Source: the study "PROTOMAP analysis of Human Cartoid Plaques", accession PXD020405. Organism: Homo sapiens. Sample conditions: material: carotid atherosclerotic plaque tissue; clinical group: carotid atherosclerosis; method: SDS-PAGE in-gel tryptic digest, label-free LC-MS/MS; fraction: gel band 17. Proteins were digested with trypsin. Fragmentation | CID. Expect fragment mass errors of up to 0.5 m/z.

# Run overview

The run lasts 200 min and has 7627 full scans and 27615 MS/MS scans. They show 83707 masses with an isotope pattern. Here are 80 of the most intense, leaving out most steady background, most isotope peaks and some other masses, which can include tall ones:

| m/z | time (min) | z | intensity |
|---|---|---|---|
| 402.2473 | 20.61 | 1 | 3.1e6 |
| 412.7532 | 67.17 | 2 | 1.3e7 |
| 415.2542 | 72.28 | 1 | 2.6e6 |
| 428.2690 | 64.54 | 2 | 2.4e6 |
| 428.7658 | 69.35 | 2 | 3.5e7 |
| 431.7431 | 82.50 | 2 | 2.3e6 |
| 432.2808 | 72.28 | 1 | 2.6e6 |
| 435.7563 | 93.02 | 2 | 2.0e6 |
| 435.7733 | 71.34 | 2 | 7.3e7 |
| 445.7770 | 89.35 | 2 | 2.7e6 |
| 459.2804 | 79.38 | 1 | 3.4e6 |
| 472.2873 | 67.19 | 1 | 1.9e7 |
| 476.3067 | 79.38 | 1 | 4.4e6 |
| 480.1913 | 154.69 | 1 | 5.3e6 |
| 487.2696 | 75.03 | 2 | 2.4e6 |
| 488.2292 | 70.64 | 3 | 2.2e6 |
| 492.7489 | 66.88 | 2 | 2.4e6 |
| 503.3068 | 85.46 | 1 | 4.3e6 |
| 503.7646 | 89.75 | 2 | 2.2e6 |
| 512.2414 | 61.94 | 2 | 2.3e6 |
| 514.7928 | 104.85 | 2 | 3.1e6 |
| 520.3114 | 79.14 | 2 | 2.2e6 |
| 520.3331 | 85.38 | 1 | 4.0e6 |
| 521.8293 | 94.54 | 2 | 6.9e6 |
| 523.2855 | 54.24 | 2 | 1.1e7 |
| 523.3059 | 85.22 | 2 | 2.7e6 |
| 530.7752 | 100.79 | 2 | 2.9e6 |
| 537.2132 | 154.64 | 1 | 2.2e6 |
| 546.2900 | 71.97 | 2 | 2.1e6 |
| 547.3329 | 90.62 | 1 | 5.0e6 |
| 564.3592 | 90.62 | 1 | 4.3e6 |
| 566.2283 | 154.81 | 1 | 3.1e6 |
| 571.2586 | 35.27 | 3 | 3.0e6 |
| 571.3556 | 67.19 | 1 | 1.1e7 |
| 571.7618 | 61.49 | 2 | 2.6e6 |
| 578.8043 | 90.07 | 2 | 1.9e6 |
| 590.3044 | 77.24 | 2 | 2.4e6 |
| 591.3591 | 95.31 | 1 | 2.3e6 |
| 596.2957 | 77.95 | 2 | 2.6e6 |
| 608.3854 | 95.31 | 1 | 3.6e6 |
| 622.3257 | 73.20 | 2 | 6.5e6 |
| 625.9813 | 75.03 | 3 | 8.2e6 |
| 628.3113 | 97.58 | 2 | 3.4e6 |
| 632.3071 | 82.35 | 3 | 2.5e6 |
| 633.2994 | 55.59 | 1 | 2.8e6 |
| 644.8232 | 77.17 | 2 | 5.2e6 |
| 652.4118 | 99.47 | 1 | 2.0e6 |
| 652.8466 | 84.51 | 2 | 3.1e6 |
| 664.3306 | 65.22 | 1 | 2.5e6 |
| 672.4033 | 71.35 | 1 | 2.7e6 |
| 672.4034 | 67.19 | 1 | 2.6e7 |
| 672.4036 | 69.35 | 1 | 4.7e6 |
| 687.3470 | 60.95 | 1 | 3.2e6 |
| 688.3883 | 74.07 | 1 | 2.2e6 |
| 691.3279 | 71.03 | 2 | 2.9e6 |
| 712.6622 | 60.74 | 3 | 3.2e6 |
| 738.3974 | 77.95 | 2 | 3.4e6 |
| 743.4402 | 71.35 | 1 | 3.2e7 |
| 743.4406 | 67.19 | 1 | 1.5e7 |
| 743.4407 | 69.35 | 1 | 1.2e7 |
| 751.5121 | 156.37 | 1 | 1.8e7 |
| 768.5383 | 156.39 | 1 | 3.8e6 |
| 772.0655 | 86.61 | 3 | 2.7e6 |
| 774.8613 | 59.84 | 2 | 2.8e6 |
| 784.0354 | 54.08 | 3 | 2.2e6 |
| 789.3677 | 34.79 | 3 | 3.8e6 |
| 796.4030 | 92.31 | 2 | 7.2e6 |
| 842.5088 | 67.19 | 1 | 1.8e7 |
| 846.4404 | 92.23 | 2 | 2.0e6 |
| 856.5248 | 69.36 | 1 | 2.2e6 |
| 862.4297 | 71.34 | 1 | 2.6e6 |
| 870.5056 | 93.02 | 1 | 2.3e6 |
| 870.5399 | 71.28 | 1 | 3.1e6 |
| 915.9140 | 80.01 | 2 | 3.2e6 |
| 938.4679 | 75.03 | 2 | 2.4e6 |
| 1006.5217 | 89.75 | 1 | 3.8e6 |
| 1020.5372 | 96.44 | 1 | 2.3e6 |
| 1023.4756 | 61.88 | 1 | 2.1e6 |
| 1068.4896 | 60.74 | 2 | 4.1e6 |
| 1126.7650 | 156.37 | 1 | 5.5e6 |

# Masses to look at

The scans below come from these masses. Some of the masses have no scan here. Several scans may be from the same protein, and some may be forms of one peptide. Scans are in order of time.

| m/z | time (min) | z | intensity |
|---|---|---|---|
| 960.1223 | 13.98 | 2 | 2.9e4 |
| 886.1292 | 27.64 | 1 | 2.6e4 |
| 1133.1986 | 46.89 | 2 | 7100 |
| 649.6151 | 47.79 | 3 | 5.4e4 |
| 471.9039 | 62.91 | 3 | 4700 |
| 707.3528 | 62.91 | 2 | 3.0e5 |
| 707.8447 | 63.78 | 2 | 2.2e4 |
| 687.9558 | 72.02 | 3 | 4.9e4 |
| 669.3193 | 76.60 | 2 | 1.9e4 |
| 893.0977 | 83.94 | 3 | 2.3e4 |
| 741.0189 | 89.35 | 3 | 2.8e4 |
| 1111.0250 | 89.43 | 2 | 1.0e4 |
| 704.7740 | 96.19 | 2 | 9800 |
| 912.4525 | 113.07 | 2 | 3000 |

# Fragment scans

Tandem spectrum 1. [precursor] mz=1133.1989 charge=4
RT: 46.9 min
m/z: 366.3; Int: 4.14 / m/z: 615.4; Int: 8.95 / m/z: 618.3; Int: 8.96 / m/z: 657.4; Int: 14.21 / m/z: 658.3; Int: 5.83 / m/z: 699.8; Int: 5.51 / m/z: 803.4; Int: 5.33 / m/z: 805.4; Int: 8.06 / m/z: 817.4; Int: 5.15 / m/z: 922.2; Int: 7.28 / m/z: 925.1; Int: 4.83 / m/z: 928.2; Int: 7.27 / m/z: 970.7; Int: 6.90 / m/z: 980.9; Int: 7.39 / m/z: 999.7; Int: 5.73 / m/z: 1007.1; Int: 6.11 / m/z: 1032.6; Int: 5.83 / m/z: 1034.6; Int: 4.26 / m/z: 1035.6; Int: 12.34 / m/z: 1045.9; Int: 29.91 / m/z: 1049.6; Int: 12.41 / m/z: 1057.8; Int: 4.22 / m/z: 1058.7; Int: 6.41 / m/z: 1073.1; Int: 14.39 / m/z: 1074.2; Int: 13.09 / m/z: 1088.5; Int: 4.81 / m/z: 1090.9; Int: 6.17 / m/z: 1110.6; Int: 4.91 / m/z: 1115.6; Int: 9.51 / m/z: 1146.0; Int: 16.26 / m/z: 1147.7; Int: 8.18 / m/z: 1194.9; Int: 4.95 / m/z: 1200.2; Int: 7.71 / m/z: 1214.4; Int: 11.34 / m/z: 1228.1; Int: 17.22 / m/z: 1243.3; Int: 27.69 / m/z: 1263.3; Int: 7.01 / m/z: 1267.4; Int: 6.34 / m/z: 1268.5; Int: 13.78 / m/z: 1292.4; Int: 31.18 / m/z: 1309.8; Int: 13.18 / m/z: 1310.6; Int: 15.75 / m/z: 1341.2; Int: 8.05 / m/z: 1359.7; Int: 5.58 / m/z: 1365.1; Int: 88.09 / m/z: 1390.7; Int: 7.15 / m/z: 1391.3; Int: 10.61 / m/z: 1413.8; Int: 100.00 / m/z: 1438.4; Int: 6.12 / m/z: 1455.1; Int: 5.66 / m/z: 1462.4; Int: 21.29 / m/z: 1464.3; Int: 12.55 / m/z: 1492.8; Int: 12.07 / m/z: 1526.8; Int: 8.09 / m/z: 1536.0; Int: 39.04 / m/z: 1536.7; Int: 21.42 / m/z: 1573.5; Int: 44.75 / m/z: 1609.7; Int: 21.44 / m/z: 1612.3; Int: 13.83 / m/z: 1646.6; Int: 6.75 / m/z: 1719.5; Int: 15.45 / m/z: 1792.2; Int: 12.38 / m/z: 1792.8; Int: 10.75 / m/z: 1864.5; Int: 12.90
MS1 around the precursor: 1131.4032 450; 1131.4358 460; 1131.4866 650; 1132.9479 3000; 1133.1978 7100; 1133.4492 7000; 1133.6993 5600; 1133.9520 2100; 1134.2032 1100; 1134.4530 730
Identified fragments: none made
Matches: no peptide assigned

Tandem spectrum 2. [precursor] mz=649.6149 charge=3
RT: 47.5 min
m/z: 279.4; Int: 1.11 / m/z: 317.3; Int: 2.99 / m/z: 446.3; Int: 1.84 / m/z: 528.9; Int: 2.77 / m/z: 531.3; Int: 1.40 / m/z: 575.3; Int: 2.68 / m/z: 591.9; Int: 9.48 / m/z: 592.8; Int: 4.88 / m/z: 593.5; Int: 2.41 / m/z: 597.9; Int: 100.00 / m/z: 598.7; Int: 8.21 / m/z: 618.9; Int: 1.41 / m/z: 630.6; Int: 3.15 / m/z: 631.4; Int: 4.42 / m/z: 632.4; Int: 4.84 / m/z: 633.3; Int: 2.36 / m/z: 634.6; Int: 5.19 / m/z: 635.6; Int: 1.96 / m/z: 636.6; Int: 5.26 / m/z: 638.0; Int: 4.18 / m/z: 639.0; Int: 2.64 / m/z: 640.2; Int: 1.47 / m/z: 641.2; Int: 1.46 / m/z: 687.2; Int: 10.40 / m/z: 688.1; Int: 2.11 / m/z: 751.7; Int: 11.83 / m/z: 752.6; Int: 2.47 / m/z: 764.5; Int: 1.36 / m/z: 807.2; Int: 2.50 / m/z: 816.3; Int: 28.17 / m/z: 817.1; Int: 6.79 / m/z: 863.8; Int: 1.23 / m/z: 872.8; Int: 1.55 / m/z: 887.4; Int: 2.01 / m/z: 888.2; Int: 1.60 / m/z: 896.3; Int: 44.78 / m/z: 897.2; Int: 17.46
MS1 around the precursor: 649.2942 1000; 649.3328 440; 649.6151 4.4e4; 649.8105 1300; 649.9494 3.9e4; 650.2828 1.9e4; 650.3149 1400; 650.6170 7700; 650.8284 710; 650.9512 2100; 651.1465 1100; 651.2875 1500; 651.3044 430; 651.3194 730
Identified fragments: 317.3 is b3, 528.9 is y9²⁺, 575.3 is b5, 591.9 is y16-H2O³⁺ or b11²⁺, 597.9 is y16³⁺, 687.2 is y13²⁺, 751.7 is y14²⁺, 816.3 is y15²⁺, 896.3 is y16²⁺
Matches:
1. GVC(+57.02)EETSGAYEKTDTDGK - 0.99
From: Protein AMBP (AMBP, P02760)

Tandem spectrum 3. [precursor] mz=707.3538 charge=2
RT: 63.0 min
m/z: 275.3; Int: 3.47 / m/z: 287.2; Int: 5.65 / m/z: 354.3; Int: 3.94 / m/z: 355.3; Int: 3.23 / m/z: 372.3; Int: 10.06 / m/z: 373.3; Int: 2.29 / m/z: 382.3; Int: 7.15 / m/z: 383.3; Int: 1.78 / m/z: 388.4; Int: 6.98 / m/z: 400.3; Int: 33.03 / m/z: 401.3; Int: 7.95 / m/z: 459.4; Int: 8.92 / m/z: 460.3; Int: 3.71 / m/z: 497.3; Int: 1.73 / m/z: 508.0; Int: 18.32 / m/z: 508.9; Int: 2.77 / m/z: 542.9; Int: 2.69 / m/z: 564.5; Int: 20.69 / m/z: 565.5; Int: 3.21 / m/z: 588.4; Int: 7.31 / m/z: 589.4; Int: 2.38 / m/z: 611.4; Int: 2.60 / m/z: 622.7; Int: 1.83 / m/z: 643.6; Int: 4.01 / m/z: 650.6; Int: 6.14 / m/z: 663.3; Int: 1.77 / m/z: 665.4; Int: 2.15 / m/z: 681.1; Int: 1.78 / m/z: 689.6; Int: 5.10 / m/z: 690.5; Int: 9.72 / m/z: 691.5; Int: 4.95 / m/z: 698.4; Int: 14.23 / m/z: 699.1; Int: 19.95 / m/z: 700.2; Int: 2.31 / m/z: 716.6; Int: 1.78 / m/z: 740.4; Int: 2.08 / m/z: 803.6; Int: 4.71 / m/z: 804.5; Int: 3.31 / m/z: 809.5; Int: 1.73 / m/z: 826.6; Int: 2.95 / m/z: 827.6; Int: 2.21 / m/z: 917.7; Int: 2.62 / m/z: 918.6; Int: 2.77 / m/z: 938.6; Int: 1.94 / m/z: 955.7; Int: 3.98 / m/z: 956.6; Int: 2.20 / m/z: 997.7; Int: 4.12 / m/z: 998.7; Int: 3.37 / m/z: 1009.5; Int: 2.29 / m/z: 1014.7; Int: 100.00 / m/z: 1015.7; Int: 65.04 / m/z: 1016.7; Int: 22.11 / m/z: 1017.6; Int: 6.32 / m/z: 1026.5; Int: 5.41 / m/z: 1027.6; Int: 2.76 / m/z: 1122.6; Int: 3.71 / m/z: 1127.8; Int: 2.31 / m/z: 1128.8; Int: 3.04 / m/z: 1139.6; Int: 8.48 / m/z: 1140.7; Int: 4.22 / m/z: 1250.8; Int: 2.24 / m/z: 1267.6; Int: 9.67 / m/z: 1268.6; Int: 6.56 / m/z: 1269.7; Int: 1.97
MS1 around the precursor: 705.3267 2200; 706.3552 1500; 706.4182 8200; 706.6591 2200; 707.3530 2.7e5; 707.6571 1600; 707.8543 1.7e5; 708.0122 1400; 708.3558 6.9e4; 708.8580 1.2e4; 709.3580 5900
Identified fragments: 275.3 is y2, 287.2 is b4, 372.3 is a5, 382.3 is b5-H2O, 383.3 is b5-H2O isotope, 388.4 is y3, 400.3 is b5, 401.3 is b5 isotope, 459.4 is y4, 460.3 is y4 isotope, 497.3 is b6, 508.0 is y9²⁺, 564.5 is y10²⁺, 588.4 is y5, 589.4 is y5 isotope, 611.4 is b7, 650.6 is y12²⁺, 698.4 is b8, 716.6 is y6, 803.6 is y7, 809.5 is b9-NH3, 826.6 is b9, 917.7 is y8, 997.7 is y9-NH3, 1009.5 is b11-NH3, 1014.7 is y9, 1015.7 is y9 isotope, 1026.5 is b11, 1027.6 is b11 isotope, 1122.6 is b12-NH3, 1127.8 is y10, 1139.6 is b12, 1140.7 is b12 isotope, 1267.6 is b13, 1268.6 is b13 isotope
Matches:
1. GGGDLPNSQEALQK - 0.99
From: Putative hydrolase DDAH2 (DDAH2, O95865)

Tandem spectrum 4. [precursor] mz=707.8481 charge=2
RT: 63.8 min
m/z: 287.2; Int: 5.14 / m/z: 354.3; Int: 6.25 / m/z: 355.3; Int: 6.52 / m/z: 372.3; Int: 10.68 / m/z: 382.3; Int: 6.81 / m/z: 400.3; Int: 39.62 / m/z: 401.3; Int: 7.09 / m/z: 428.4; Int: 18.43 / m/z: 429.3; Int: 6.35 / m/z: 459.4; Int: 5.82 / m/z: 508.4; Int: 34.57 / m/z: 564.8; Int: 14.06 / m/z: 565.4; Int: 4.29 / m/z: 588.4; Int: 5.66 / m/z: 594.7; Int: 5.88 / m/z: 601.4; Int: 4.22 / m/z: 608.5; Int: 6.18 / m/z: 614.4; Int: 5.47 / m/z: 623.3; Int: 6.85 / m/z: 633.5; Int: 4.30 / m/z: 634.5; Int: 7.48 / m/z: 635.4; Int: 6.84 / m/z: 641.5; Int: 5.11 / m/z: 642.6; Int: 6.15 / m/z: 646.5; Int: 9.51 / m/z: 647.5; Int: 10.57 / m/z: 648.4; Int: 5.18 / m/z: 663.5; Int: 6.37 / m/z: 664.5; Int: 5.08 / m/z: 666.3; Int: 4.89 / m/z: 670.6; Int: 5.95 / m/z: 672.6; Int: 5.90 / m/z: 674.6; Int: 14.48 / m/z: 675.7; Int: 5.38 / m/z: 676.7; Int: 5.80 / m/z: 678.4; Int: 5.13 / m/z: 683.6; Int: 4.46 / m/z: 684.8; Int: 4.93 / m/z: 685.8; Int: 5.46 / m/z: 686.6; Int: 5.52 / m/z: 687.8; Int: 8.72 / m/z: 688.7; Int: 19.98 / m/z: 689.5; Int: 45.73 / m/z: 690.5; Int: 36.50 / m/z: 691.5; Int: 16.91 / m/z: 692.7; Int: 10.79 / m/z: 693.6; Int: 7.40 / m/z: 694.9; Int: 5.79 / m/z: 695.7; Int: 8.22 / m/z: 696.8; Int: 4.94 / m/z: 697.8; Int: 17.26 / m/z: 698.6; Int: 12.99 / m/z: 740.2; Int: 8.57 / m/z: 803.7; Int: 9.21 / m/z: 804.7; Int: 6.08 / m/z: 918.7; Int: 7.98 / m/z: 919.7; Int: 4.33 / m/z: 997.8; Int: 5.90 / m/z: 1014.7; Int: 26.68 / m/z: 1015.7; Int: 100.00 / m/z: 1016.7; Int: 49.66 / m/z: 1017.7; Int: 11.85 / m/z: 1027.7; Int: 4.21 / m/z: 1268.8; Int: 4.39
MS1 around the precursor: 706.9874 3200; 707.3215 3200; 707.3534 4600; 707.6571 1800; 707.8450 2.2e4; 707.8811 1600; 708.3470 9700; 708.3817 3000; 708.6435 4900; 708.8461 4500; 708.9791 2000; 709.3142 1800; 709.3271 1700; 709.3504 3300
Relative to scan 3, the neutral mass is about 0.99 Da heavier. Recurring here: scan 3's b4, b5, y4, y5, y7, y9²⁺ and y10²⁺.
Identified fragments: 287.2 is b4, 372.3 is a5, 382.3 is b5-H2O, 400.3 is b5, 401.3 is b5 isotope, 459.4 is y4, 508.4 is y9²⁺, 564.8 is y10²⁺, 588.4 is y5, 803.7 is y7, 804.7 is y7 isotope, 918.7 is y8, 919.7 is y8 isotope, 997.8 is y9-H2O, 1015.7 is y9, 1016.7 is y9 isotope, 1027.7 is b11, 1268.8 is b13
Matches:
1. GGGDLPN(+0.98)SQEALQK - 0.70
2. GGGDLPNSQ(+0.98)EALQK - 0.30
Positional isomers that this scan does not fully resolve.
From: Putative hydrolase DDAH2 (DDAH2, O95865)

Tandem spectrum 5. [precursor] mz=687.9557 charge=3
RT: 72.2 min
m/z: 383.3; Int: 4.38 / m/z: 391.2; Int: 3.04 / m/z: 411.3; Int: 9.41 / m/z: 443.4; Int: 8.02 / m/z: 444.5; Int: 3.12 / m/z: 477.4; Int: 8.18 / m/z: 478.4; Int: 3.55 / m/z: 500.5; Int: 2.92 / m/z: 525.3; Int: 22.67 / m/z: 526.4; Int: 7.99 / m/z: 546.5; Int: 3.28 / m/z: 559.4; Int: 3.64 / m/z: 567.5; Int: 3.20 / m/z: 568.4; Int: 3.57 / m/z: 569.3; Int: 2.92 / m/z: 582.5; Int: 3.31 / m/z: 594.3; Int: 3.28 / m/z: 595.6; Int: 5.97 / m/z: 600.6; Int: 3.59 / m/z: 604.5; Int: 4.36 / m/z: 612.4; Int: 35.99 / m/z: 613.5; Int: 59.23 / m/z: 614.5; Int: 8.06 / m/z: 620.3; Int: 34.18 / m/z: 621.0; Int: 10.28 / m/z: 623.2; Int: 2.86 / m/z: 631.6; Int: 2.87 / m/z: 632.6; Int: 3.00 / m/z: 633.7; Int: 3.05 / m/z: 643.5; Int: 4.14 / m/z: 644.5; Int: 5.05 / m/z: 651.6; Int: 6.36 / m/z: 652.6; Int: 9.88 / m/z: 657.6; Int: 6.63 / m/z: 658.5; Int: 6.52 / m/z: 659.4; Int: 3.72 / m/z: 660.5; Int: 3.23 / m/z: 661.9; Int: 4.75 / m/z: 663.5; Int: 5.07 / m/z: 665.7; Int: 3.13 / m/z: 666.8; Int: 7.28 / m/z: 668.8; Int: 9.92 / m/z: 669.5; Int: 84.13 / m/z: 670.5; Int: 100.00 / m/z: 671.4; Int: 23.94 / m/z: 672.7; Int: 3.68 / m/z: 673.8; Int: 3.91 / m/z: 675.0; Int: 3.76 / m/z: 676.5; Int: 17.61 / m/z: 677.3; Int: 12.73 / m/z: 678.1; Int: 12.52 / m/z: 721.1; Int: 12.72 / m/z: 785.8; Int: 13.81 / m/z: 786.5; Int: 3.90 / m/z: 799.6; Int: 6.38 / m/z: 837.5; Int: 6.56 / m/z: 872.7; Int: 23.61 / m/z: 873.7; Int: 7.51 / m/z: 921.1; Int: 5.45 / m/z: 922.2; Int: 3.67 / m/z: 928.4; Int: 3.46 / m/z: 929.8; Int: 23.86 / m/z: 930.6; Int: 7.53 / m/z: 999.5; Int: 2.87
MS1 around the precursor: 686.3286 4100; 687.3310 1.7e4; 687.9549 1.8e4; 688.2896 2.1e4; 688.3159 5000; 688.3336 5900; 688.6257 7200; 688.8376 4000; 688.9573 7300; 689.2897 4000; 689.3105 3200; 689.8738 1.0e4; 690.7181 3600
Identified fragments: 613.5 is y10²⁺, 620.3 is y15³⁺, 670.5 is y5, 671.4 is y5 isotope, 721.1 is y12²⁺, 785.8 is y13²⁺, 872.7 is y14²⁺, 928.4 is y7, 929.8 is y15²⁺, 999.5 is y8
Matches:
1. GFNC(+71.04)ESKPEAEETC(+57.02)FDK - 0.90
From: Fibronectin (FN1, P02751)

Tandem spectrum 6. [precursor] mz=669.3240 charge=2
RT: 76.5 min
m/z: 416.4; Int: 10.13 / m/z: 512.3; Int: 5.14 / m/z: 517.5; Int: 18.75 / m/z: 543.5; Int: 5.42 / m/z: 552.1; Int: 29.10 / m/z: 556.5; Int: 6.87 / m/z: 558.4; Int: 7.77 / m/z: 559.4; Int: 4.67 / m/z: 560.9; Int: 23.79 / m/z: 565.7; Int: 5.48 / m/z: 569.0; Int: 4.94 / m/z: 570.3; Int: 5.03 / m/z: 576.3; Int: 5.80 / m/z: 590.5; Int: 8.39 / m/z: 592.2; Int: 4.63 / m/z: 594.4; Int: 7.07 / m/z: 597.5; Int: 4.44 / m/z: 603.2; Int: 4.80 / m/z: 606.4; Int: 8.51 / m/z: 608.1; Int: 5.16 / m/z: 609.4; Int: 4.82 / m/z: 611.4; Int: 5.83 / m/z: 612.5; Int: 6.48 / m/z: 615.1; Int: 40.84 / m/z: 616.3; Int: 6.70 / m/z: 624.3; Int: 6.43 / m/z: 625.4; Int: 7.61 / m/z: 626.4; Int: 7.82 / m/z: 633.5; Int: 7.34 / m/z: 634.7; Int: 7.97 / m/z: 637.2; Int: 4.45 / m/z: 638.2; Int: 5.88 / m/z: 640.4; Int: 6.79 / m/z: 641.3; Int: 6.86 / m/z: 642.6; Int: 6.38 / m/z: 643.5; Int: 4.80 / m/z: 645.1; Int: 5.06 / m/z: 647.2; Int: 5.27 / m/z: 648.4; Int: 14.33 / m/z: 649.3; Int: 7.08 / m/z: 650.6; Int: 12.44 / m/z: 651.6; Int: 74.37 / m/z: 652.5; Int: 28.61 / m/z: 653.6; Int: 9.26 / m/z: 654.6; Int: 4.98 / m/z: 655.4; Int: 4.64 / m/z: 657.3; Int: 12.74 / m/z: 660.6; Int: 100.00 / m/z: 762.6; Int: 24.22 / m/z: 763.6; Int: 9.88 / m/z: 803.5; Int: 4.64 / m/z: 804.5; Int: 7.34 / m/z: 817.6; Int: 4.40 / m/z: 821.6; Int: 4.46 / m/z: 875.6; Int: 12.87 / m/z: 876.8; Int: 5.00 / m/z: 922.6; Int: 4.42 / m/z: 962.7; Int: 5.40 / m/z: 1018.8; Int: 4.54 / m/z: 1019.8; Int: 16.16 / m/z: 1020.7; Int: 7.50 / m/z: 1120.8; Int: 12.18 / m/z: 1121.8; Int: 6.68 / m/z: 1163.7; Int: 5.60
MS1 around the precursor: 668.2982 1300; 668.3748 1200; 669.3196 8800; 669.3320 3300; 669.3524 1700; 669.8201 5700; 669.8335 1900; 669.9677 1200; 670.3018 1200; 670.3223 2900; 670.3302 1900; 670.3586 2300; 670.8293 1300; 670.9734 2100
Identified fragments: 416.4 is y3, 517.5 is y4, 552.1 is y10-H2O²⁺, 558.4 is b6-H2O, 560.9 is y10²⁺, 576.3 is b6, 648.4 is y5, 649.3 is y5 isotope, 660.6 is p-H2O²⁺, 762.6 is y6, 763.6 is y6 isotope, 803.5 is b8-H2O, 804.5 is b8-NH3, 821.6 is b8, 875.6 is y7, 876.8 is y7 isotope, 922.6 is b9, 962.7 is y8, 1019.8 is y9, 1020.7 is y9 isotope, 1120.8 is y10, 1121.8 is y10 isotope, 1163.7 is b11
Matches:
1. GC(+57.02)TGSLNMTLQR - 0.90
From: PDZ and LIM domain protein 5 (PDLIM5, Q96HC4)

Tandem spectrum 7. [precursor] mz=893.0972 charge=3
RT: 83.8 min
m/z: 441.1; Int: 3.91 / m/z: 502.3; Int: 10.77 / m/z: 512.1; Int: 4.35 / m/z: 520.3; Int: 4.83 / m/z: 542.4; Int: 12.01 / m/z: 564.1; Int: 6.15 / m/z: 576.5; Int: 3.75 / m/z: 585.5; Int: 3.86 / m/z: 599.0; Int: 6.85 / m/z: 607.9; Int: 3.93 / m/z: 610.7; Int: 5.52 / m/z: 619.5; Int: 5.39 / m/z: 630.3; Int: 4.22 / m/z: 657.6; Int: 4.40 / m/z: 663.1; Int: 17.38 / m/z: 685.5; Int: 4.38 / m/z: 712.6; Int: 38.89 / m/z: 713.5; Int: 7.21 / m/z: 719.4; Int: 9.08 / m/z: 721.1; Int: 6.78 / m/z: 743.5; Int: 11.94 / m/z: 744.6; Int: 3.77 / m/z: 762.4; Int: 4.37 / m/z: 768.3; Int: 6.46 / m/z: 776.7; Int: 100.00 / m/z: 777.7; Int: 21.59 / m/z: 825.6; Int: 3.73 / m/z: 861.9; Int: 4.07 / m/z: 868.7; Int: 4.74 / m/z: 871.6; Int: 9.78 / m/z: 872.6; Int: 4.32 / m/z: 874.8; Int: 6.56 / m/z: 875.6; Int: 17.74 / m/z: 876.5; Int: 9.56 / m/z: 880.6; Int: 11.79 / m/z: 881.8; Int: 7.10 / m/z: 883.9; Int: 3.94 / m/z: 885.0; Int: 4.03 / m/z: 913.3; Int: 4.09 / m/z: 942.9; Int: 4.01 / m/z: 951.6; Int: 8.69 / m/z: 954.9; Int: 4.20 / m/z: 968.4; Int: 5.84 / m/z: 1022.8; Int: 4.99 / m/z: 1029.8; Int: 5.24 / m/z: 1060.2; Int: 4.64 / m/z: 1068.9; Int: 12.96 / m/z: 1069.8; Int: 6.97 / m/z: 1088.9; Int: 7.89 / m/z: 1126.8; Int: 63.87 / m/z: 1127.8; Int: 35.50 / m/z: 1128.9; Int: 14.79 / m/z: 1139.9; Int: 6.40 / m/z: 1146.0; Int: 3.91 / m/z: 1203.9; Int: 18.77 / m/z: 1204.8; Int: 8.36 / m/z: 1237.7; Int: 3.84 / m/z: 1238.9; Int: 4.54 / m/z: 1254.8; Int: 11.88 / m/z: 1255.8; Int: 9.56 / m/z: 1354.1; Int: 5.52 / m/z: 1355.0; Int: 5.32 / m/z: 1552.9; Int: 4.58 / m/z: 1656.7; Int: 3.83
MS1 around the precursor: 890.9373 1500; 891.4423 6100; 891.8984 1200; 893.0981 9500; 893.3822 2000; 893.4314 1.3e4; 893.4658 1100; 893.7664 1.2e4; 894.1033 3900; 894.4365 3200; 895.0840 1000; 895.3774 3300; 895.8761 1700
Identified fragments: 502.3 is b4, 542.4 is y5, 564.1 is y11²⁺, 599.0 is b11²⁺, 630.3 is b6, 657.6 is y6, 663.1 is b12²⁺, 712.6 is b13²⁺, 743.5 is b7, 744.6 is b7 isotope, 776.7 is b14²⁺, 868.7 is b16²⁺, 871.6 is y8, 872.6 is y8 isotope, 880.6 is b8, 881.8 is b8 isotope, 951.6 is b9, 1068.9 is b20²⁺, 1088.9 is y21²⁺, 1126.8 is y11, 1127.8 is y11 isotope, 1139.9 is b22²⁺, 1203.9 is y23²⁺ or b23²⁺, 1237.7 is y12-NH3, 1254.8 is y12, 1255.8 is y12 isotope
Matches:
1. RDDDGALHAAC(+71.04)QVQPSATLDAAQPR - 0.75
From: Extracellular superoxide dismutase [Cu-Zn] (SOD3, P08294), if the peptide is right

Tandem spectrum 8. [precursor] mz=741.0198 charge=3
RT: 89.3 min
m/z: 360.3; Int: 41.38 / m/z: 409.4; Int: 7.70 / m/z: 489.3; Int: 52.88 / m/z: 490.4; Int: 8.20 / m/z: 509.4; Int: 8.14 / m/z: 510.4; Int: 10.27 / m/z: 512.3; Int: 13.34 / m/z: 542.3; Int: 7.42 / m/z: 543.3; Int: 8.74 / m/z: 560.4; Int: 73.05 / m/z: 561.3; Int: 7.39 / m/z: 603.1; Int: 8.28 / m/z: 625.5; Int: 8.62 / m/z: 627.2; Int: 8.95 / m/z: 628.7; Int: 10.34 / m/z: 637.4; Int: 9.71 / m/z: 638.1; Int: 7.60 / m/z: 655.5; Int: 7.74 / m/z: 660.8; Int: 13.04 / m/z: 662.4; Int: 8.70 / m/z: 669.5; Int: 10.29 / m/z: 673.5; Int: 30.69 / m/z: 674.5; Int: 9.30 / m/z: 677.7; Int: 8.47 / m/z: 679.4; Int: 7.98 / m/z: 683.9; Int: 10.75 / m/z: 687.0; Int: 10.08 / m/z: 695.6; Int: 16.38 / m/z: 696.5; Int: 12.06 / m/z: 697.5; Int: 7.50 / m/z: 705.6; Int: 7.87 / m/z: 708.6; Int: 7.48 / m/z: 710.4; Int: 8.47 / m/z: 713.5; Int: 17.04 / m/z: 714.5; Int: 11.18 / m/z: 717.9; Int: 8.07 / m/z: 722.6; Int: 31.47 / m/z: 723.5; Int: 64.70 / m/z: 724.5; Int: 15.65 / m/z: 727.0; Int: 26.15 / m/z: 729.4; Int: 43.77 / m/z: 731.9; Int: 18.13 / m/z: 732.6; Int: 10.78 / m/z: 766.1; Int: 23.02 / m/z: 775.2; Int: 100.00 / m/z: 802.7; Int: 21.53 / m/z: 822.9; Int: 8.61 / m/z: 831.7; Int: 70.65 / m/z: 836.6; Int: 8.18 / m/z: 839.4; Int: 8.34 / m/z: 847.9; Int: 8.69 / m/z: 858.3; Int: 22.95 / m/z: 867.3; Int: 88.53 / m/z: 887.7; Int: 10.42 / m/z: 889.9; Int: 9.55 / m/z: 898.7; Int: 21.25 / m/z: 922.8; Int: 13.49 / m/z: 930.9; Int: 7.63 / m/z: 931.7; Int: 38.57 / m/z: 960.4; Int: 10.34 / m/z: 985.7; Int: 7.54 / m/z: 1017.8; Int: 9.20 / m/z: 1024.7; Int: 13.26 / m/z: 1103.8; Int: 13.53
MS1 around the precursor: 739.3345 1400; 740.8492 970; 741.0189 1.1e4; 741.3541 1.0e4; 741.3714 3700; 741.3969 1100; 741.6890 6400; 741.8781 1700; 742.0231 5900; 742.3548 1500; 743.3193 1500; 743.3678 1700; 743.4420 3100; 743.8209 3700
Identified fragments: 360.3 is y3, 409.4 is b4-NH3, 489.3 is y4, 490.4 is y4 isotope, 509.4 is b5-H2O or y9²⁺, 510.4 is b5-NH3, 542.3 is y5-H2O, 543.3 is y5-NH3 or b10-H2O²⁺, 560.4 is y5, 561.3 is y5 isotope, 603.1 is b11²⁺, 637.4 is b12-H2O²⁺, 655.5 is y6-H2O, 673.5 is y6, 674.5 is y6 isotope, 710.4 is b13²⁺, 713.5 is b7, 766.1 is b14-H2O²⁺, 775.2 is b14²⁺, 831.7 is b15²⁺, 847.9 is y15²⁺, 867.3 is b16²⁺, 887.7 is b8, 898.7 is y16²⁺, 931.7 is b17²⁺, 960.4 is b18²⁺
Matches:
1. QPTVTSVC(+71.04)SETSQELAEGQR - 0.85
From: PDZ and LIM domain protein 5 (PDLIM5, Q96HC4)

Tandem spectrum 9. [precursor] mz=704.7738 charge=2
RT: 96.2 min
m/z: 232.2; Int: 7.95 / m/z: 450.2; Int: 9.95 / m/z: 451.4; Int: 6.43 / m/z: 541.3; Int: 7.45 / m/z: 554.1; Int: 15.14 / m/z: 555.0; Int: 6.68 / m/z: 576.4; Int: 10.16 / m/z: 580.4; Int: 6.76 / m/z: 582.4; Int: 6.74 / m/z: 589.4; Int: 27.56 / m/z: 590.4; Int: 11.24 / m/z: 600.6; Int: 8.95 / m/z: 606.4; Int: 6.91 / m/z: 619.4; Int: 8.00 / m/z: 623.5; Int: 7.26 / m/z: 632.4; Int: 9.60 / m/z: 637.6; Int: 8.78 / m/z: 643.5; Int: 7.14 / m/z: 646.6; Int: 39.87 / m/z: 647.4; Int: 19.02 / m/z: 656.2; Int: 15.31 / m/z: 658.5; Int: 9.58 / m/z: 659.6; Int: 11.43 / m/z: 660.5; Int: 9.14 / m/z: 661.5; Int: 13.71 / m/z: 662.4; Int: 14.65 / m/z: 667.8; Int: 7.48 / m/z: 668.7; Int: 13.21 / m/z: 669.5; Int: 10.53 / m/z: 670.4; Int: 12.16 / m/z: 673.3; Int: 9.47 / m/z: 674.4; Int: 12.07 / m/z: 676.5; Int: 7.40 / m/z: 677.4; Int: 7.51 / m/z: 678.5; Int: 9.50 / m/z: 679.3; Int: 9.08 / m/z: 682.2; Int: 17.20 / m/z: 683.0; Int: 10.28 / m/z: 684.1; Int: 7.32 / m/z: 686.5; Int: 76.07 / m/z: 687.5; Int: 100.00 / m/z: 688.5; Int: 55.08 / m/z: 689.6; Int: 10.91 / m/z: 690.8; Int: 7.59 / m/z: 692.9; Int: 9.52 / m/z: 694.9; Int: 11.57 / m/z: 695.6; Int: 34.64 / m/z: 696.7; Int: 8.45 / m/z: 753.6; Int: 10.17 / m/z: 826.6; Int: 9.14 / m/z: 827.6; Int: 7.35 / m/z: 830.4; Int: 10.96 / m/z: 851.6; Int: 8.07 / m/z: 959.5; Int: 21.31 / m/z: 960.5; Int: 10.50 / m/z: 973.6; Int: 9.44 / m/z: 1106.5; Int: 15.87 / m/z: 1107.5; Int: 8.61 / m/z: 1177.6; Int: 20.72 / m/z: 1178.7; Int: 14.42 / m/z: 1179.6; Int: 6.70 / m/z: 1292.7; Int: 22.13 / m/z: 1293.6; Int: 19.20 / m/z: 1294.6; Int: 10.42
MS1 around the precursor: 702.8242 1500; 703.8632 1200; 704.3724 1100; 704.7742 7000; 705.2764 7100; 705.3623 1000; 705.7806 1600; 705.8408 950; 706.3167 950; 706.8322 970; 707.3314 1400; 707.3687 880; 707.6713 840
Identified fragments: 232.2 is y2, 450.2 is y4, 541.3 is b4, 695.6 is p-H2O²⁺, 830.4 is b6, 959.5 is b7, 960.5 is b7 isotope, 1106.5 is b8, 1107.5 is b8 isotope, 1177.6 is b9, 1178.7 is b9 isotope
Matches:
1. M(+15.99)TEYDC(+71.04)EFANV - 0.40
From: Dermatopontin (DPT, Q07507), if the peptide is right

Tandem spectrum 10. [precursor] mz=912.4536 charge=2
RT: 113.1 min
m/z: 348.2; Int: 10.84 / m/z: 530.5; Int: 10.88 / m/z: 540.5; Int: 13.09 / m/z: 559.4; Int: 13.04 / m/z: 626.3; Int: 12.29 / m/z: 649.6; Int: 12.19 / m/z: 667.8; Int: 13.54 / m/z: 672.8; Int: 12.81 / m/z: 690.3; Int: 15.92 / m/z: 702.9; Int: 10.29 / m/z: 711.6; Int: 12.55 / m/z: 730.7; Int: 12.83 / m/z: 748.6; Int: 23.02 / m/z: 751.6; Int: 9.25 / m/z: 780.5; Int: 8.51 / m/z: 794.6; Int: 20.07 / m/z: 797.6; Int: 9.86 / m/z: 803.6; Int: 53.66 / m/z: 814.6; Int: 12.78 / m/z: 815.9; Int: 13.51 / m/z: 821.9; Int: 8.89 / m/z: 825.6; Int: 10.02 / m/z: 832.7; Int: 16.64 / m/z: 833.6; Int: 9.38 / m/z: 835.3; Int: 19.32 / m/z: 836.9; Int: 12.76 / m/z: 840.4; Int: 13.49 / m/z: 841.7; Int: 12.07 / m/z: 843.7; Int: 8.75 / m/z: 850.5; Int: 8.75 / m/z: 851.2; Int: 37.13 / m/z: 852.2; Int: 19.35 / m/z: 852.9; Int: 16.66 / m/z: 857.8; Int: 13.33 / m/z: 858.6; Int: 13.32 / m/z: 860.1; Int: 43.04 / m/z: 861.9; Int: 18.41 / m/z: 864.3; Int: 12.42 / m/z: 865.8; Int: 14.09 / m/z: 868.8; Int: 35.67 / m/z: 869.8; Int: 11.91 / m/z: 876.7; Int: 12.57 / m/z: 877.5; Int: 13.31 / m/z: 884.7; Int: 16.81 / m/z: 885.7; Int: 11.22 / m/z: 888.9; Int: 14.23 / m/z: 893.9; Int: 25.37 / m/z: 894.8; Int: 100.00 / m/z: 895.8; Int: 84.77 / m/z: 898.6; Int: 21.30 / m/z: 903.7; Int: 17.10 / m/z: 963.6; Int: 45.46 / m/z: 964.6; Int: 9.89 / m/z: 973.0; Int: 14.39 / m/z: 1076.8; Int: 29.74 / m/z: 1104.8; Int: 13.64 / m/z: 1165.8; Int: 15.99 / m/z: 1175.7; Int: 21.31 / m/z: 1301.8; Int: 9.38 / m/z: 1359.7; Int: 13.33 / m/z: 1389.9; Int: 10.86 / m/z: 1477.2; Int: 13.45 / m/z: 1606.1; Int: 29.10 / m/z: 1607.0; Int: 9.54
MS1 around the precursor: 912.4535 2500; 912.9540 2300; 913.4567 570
Identified fragments: 348.2 is b3 or y3, 530.5 is y5-H2O, 649.6 is y6 or b6, 748.6 is b7, 843.7 is b8-H2O, 861.9 is b8, 903.7 is p-H2O²⁺, 963.6 is y10, 964.6 is y10 isotope, 1076.8 is y11, 1104.8 is b11, 1175.7 is y12 or b12, 1389.9 is y14, 1606.1 is b16, 1607.0 is b16 isotope
Matches:
1. M(+15.99)TVSTLVLGEGATEAEIS - 0.99
From: Protein AMBP (AMBP, P02760)

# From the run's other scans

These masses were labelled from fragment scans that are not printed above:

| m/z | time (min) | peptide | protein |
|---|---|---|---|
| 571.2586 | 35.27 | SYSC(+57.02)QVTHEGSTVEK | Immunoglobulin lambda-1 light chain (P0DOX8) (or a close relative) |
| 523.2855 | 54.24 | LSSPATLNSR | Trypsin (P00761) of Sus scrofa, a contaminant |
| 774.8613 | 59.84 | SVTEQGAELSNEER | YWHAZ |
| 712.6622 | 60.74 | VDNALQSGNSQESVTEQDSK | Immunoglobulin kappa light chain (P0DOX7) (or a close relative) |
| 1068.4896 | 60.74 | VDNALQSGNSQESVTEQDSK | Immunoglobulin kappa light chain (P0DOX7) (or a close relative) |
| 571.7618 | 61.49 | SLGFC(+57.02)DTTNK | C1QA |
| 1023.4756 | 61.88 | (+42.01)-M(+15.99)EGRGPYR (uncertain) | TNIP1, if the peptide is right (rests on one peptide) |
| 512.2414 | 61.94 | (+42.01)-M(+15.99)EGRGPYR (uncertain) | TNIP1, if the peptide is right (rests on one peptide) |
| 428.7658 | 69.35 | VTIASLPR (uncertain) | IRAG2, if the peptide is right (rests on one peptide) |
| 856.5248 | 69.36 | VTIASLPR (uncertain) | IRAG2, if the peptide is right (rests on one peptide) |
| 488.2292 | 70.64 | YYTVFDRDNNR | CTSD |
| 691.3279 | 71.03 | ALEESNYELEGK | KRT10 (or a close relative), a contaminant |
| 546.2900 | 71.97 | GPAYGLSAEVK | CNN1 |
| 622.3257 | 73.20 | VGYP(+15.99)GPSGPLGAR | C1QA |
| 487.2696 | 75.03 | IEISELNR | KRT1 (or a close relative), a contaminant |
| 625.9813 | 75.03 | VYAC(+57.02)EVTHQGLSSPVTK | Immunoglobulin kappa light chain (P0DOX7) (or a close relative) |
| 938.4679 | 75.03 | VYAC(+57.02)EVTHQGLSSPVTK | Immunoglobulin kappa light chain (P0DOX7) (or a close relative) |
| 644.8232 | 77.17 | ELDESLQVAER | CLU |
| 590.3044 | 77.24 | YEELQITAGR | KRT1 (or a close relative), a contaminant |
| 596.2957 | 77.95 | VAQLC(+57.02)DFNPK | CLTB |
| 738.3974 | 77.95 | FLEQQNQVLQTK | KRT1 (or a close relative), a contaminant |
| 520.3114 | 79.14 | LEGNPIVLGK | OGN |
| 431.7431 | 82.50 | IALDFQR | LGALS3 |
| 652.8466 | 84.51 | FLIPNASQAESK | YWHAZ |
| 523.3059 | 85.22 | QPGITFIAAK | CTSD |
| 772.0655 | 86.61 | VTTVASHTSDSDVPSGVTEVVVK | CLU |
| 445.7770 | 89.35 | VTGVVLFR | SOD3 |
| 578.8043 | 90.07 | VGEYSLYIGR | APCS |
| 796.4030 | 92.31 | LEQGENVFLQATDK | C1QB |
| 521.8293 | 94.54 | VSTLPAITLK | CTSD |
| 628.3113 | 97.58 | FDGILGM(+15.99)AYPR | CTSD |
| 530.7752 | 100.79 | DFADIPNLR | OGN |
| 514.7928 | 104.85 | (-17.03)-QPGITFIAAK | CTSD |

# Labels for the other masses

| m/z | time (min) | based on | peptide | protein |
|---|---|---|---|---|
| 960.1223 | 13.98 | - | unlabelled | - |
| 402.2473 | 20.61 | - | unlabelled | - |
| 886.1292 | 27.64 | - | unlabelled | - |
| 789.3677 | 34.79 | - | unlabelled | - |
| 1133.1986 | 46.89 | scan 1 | unlabelled | - |
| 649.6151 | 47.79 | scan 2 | GVC(+57.02)EETSGAYEKTDTDGK | AMBP |
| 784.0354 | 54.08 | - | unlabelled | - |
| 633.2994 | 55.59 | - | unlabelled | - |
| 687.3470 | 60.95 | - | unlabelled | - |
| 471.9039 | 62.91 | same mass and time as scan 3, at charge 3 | GGGDLPNSQEALQK | DDAH2 |
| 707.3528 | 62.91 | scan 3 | GGGDLPNSQEALQK | DDAH2 |
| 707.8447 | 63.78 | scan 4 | GGGDLPN(+0.98)SQEALQK (site uncertain) | DDAH2 |
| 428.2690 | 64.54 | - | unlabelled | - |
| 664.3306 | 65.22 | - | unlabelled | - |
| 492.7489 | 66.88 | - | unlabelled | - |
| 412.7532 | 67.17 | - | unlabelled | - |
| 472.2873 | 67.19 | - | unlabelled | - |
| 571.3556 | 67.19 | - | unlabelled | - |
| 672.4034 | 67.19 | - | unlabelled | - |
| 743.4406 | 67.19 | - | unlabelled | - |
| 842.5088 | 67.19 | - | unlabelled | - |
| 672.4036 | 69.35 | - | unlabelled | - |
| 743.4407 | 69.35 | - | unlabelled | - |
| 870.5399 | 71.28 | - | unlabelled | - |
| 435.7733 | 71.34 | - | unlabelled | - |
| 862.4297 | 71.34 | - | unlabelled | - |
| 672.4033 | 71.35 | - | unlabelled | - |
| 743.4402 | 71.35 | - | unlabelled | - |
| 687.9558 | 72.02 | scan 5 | GFNC(+71.04)ESKPEAEETC(+57.02)FDK | FN1 |
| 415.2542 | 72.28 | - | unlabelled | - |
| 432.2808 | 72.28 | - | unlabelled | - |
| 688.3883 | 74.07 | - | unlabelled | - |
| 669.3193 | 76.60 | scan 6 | GC(+57.02)TGSLNMTLQR | PDLIM5 |
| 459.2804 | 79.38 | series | probably an ethoxylated polymer, one of a series 44.026 Da apart in neutral mass | - |
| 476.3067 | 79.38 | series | probably an ethoxylated polymer, one of a series 44.026 Da apart in neutral mass | - |
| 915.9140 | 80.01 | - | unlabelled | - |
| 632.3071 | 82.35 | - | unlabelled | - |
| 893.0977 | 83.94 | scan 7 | RDDDGALHAAC(+71.04)QVQPSATLDAAQPR (uncertain) | SOD3, if the peptide is right |
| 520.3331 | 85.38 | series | probably an ethoxylated polymer, one of a series 44.026 Da apart in neutral mass | - |
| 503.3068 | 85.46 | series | probably an ethoxylated polymer, one of a series 44.026 Da apart in neutral mass | - |
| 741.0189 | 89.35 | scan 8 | QPTVTSVC(+71.04)SETSQELAEGQR | PDLIM5 |
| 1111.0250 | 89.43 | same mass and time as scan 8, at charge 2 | QPTVTSVC(+71.04)SETSQELAEGQR | PDLIM5 |
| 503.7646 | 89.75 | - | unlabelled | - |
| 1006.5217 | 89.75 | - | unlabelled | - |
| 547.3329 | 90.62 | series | probably an ethoxylated polymer, one of a series 44.026 Da apart in neutral mass | - |
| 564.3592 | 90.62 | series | probably an ethoxylated polymer, one of a series 44.026 Da apart in neutral mass | - |
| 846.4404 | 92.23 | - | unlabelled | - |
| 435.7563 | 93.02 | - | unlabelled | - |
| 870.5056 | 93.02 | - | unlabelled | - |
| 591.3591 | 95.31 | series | probably an ethoxylated polymer, one of a series 44.026 Da apart in neutral mass | - |
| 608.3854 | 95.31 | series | probably an ethoxylated polymer, one of a series 44.026 Da apart in neutral mass | - |
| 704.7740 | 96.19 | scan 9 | M(+15.99)TEYDC(+71.04)EFANV (only a guess) | DPT, if the peptide is right |
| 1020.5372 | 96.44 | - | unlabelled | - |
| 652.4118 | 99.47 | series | probably an ethoxylated polymer, one of a series 44.026 Da apart in neutral mass | - |
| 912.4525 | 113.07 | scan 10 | M(+15.99)TVSTLVLGEGATEAEIS | AMBP |
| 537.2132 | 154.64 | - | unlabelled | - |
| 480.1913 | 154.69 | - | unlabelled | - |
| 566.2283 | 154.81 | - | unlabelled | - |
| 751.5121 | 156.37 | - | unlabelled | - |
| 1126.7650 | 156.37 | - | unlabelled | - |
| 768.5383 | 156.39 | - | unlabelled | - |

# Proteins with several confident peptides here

- Scans 2 and 10: 2 peptides of Protein AMBP (AMBP, P02760). These scans cover residues 63-80 and 89-106 of its 352 residues.
- Scans 6 and 8: 2 peptides of PDZ and LIM domain protein 5 (PDLIM5, Q96HC4). These scans cover residues 72-83 and 206-225 of its 596 residues.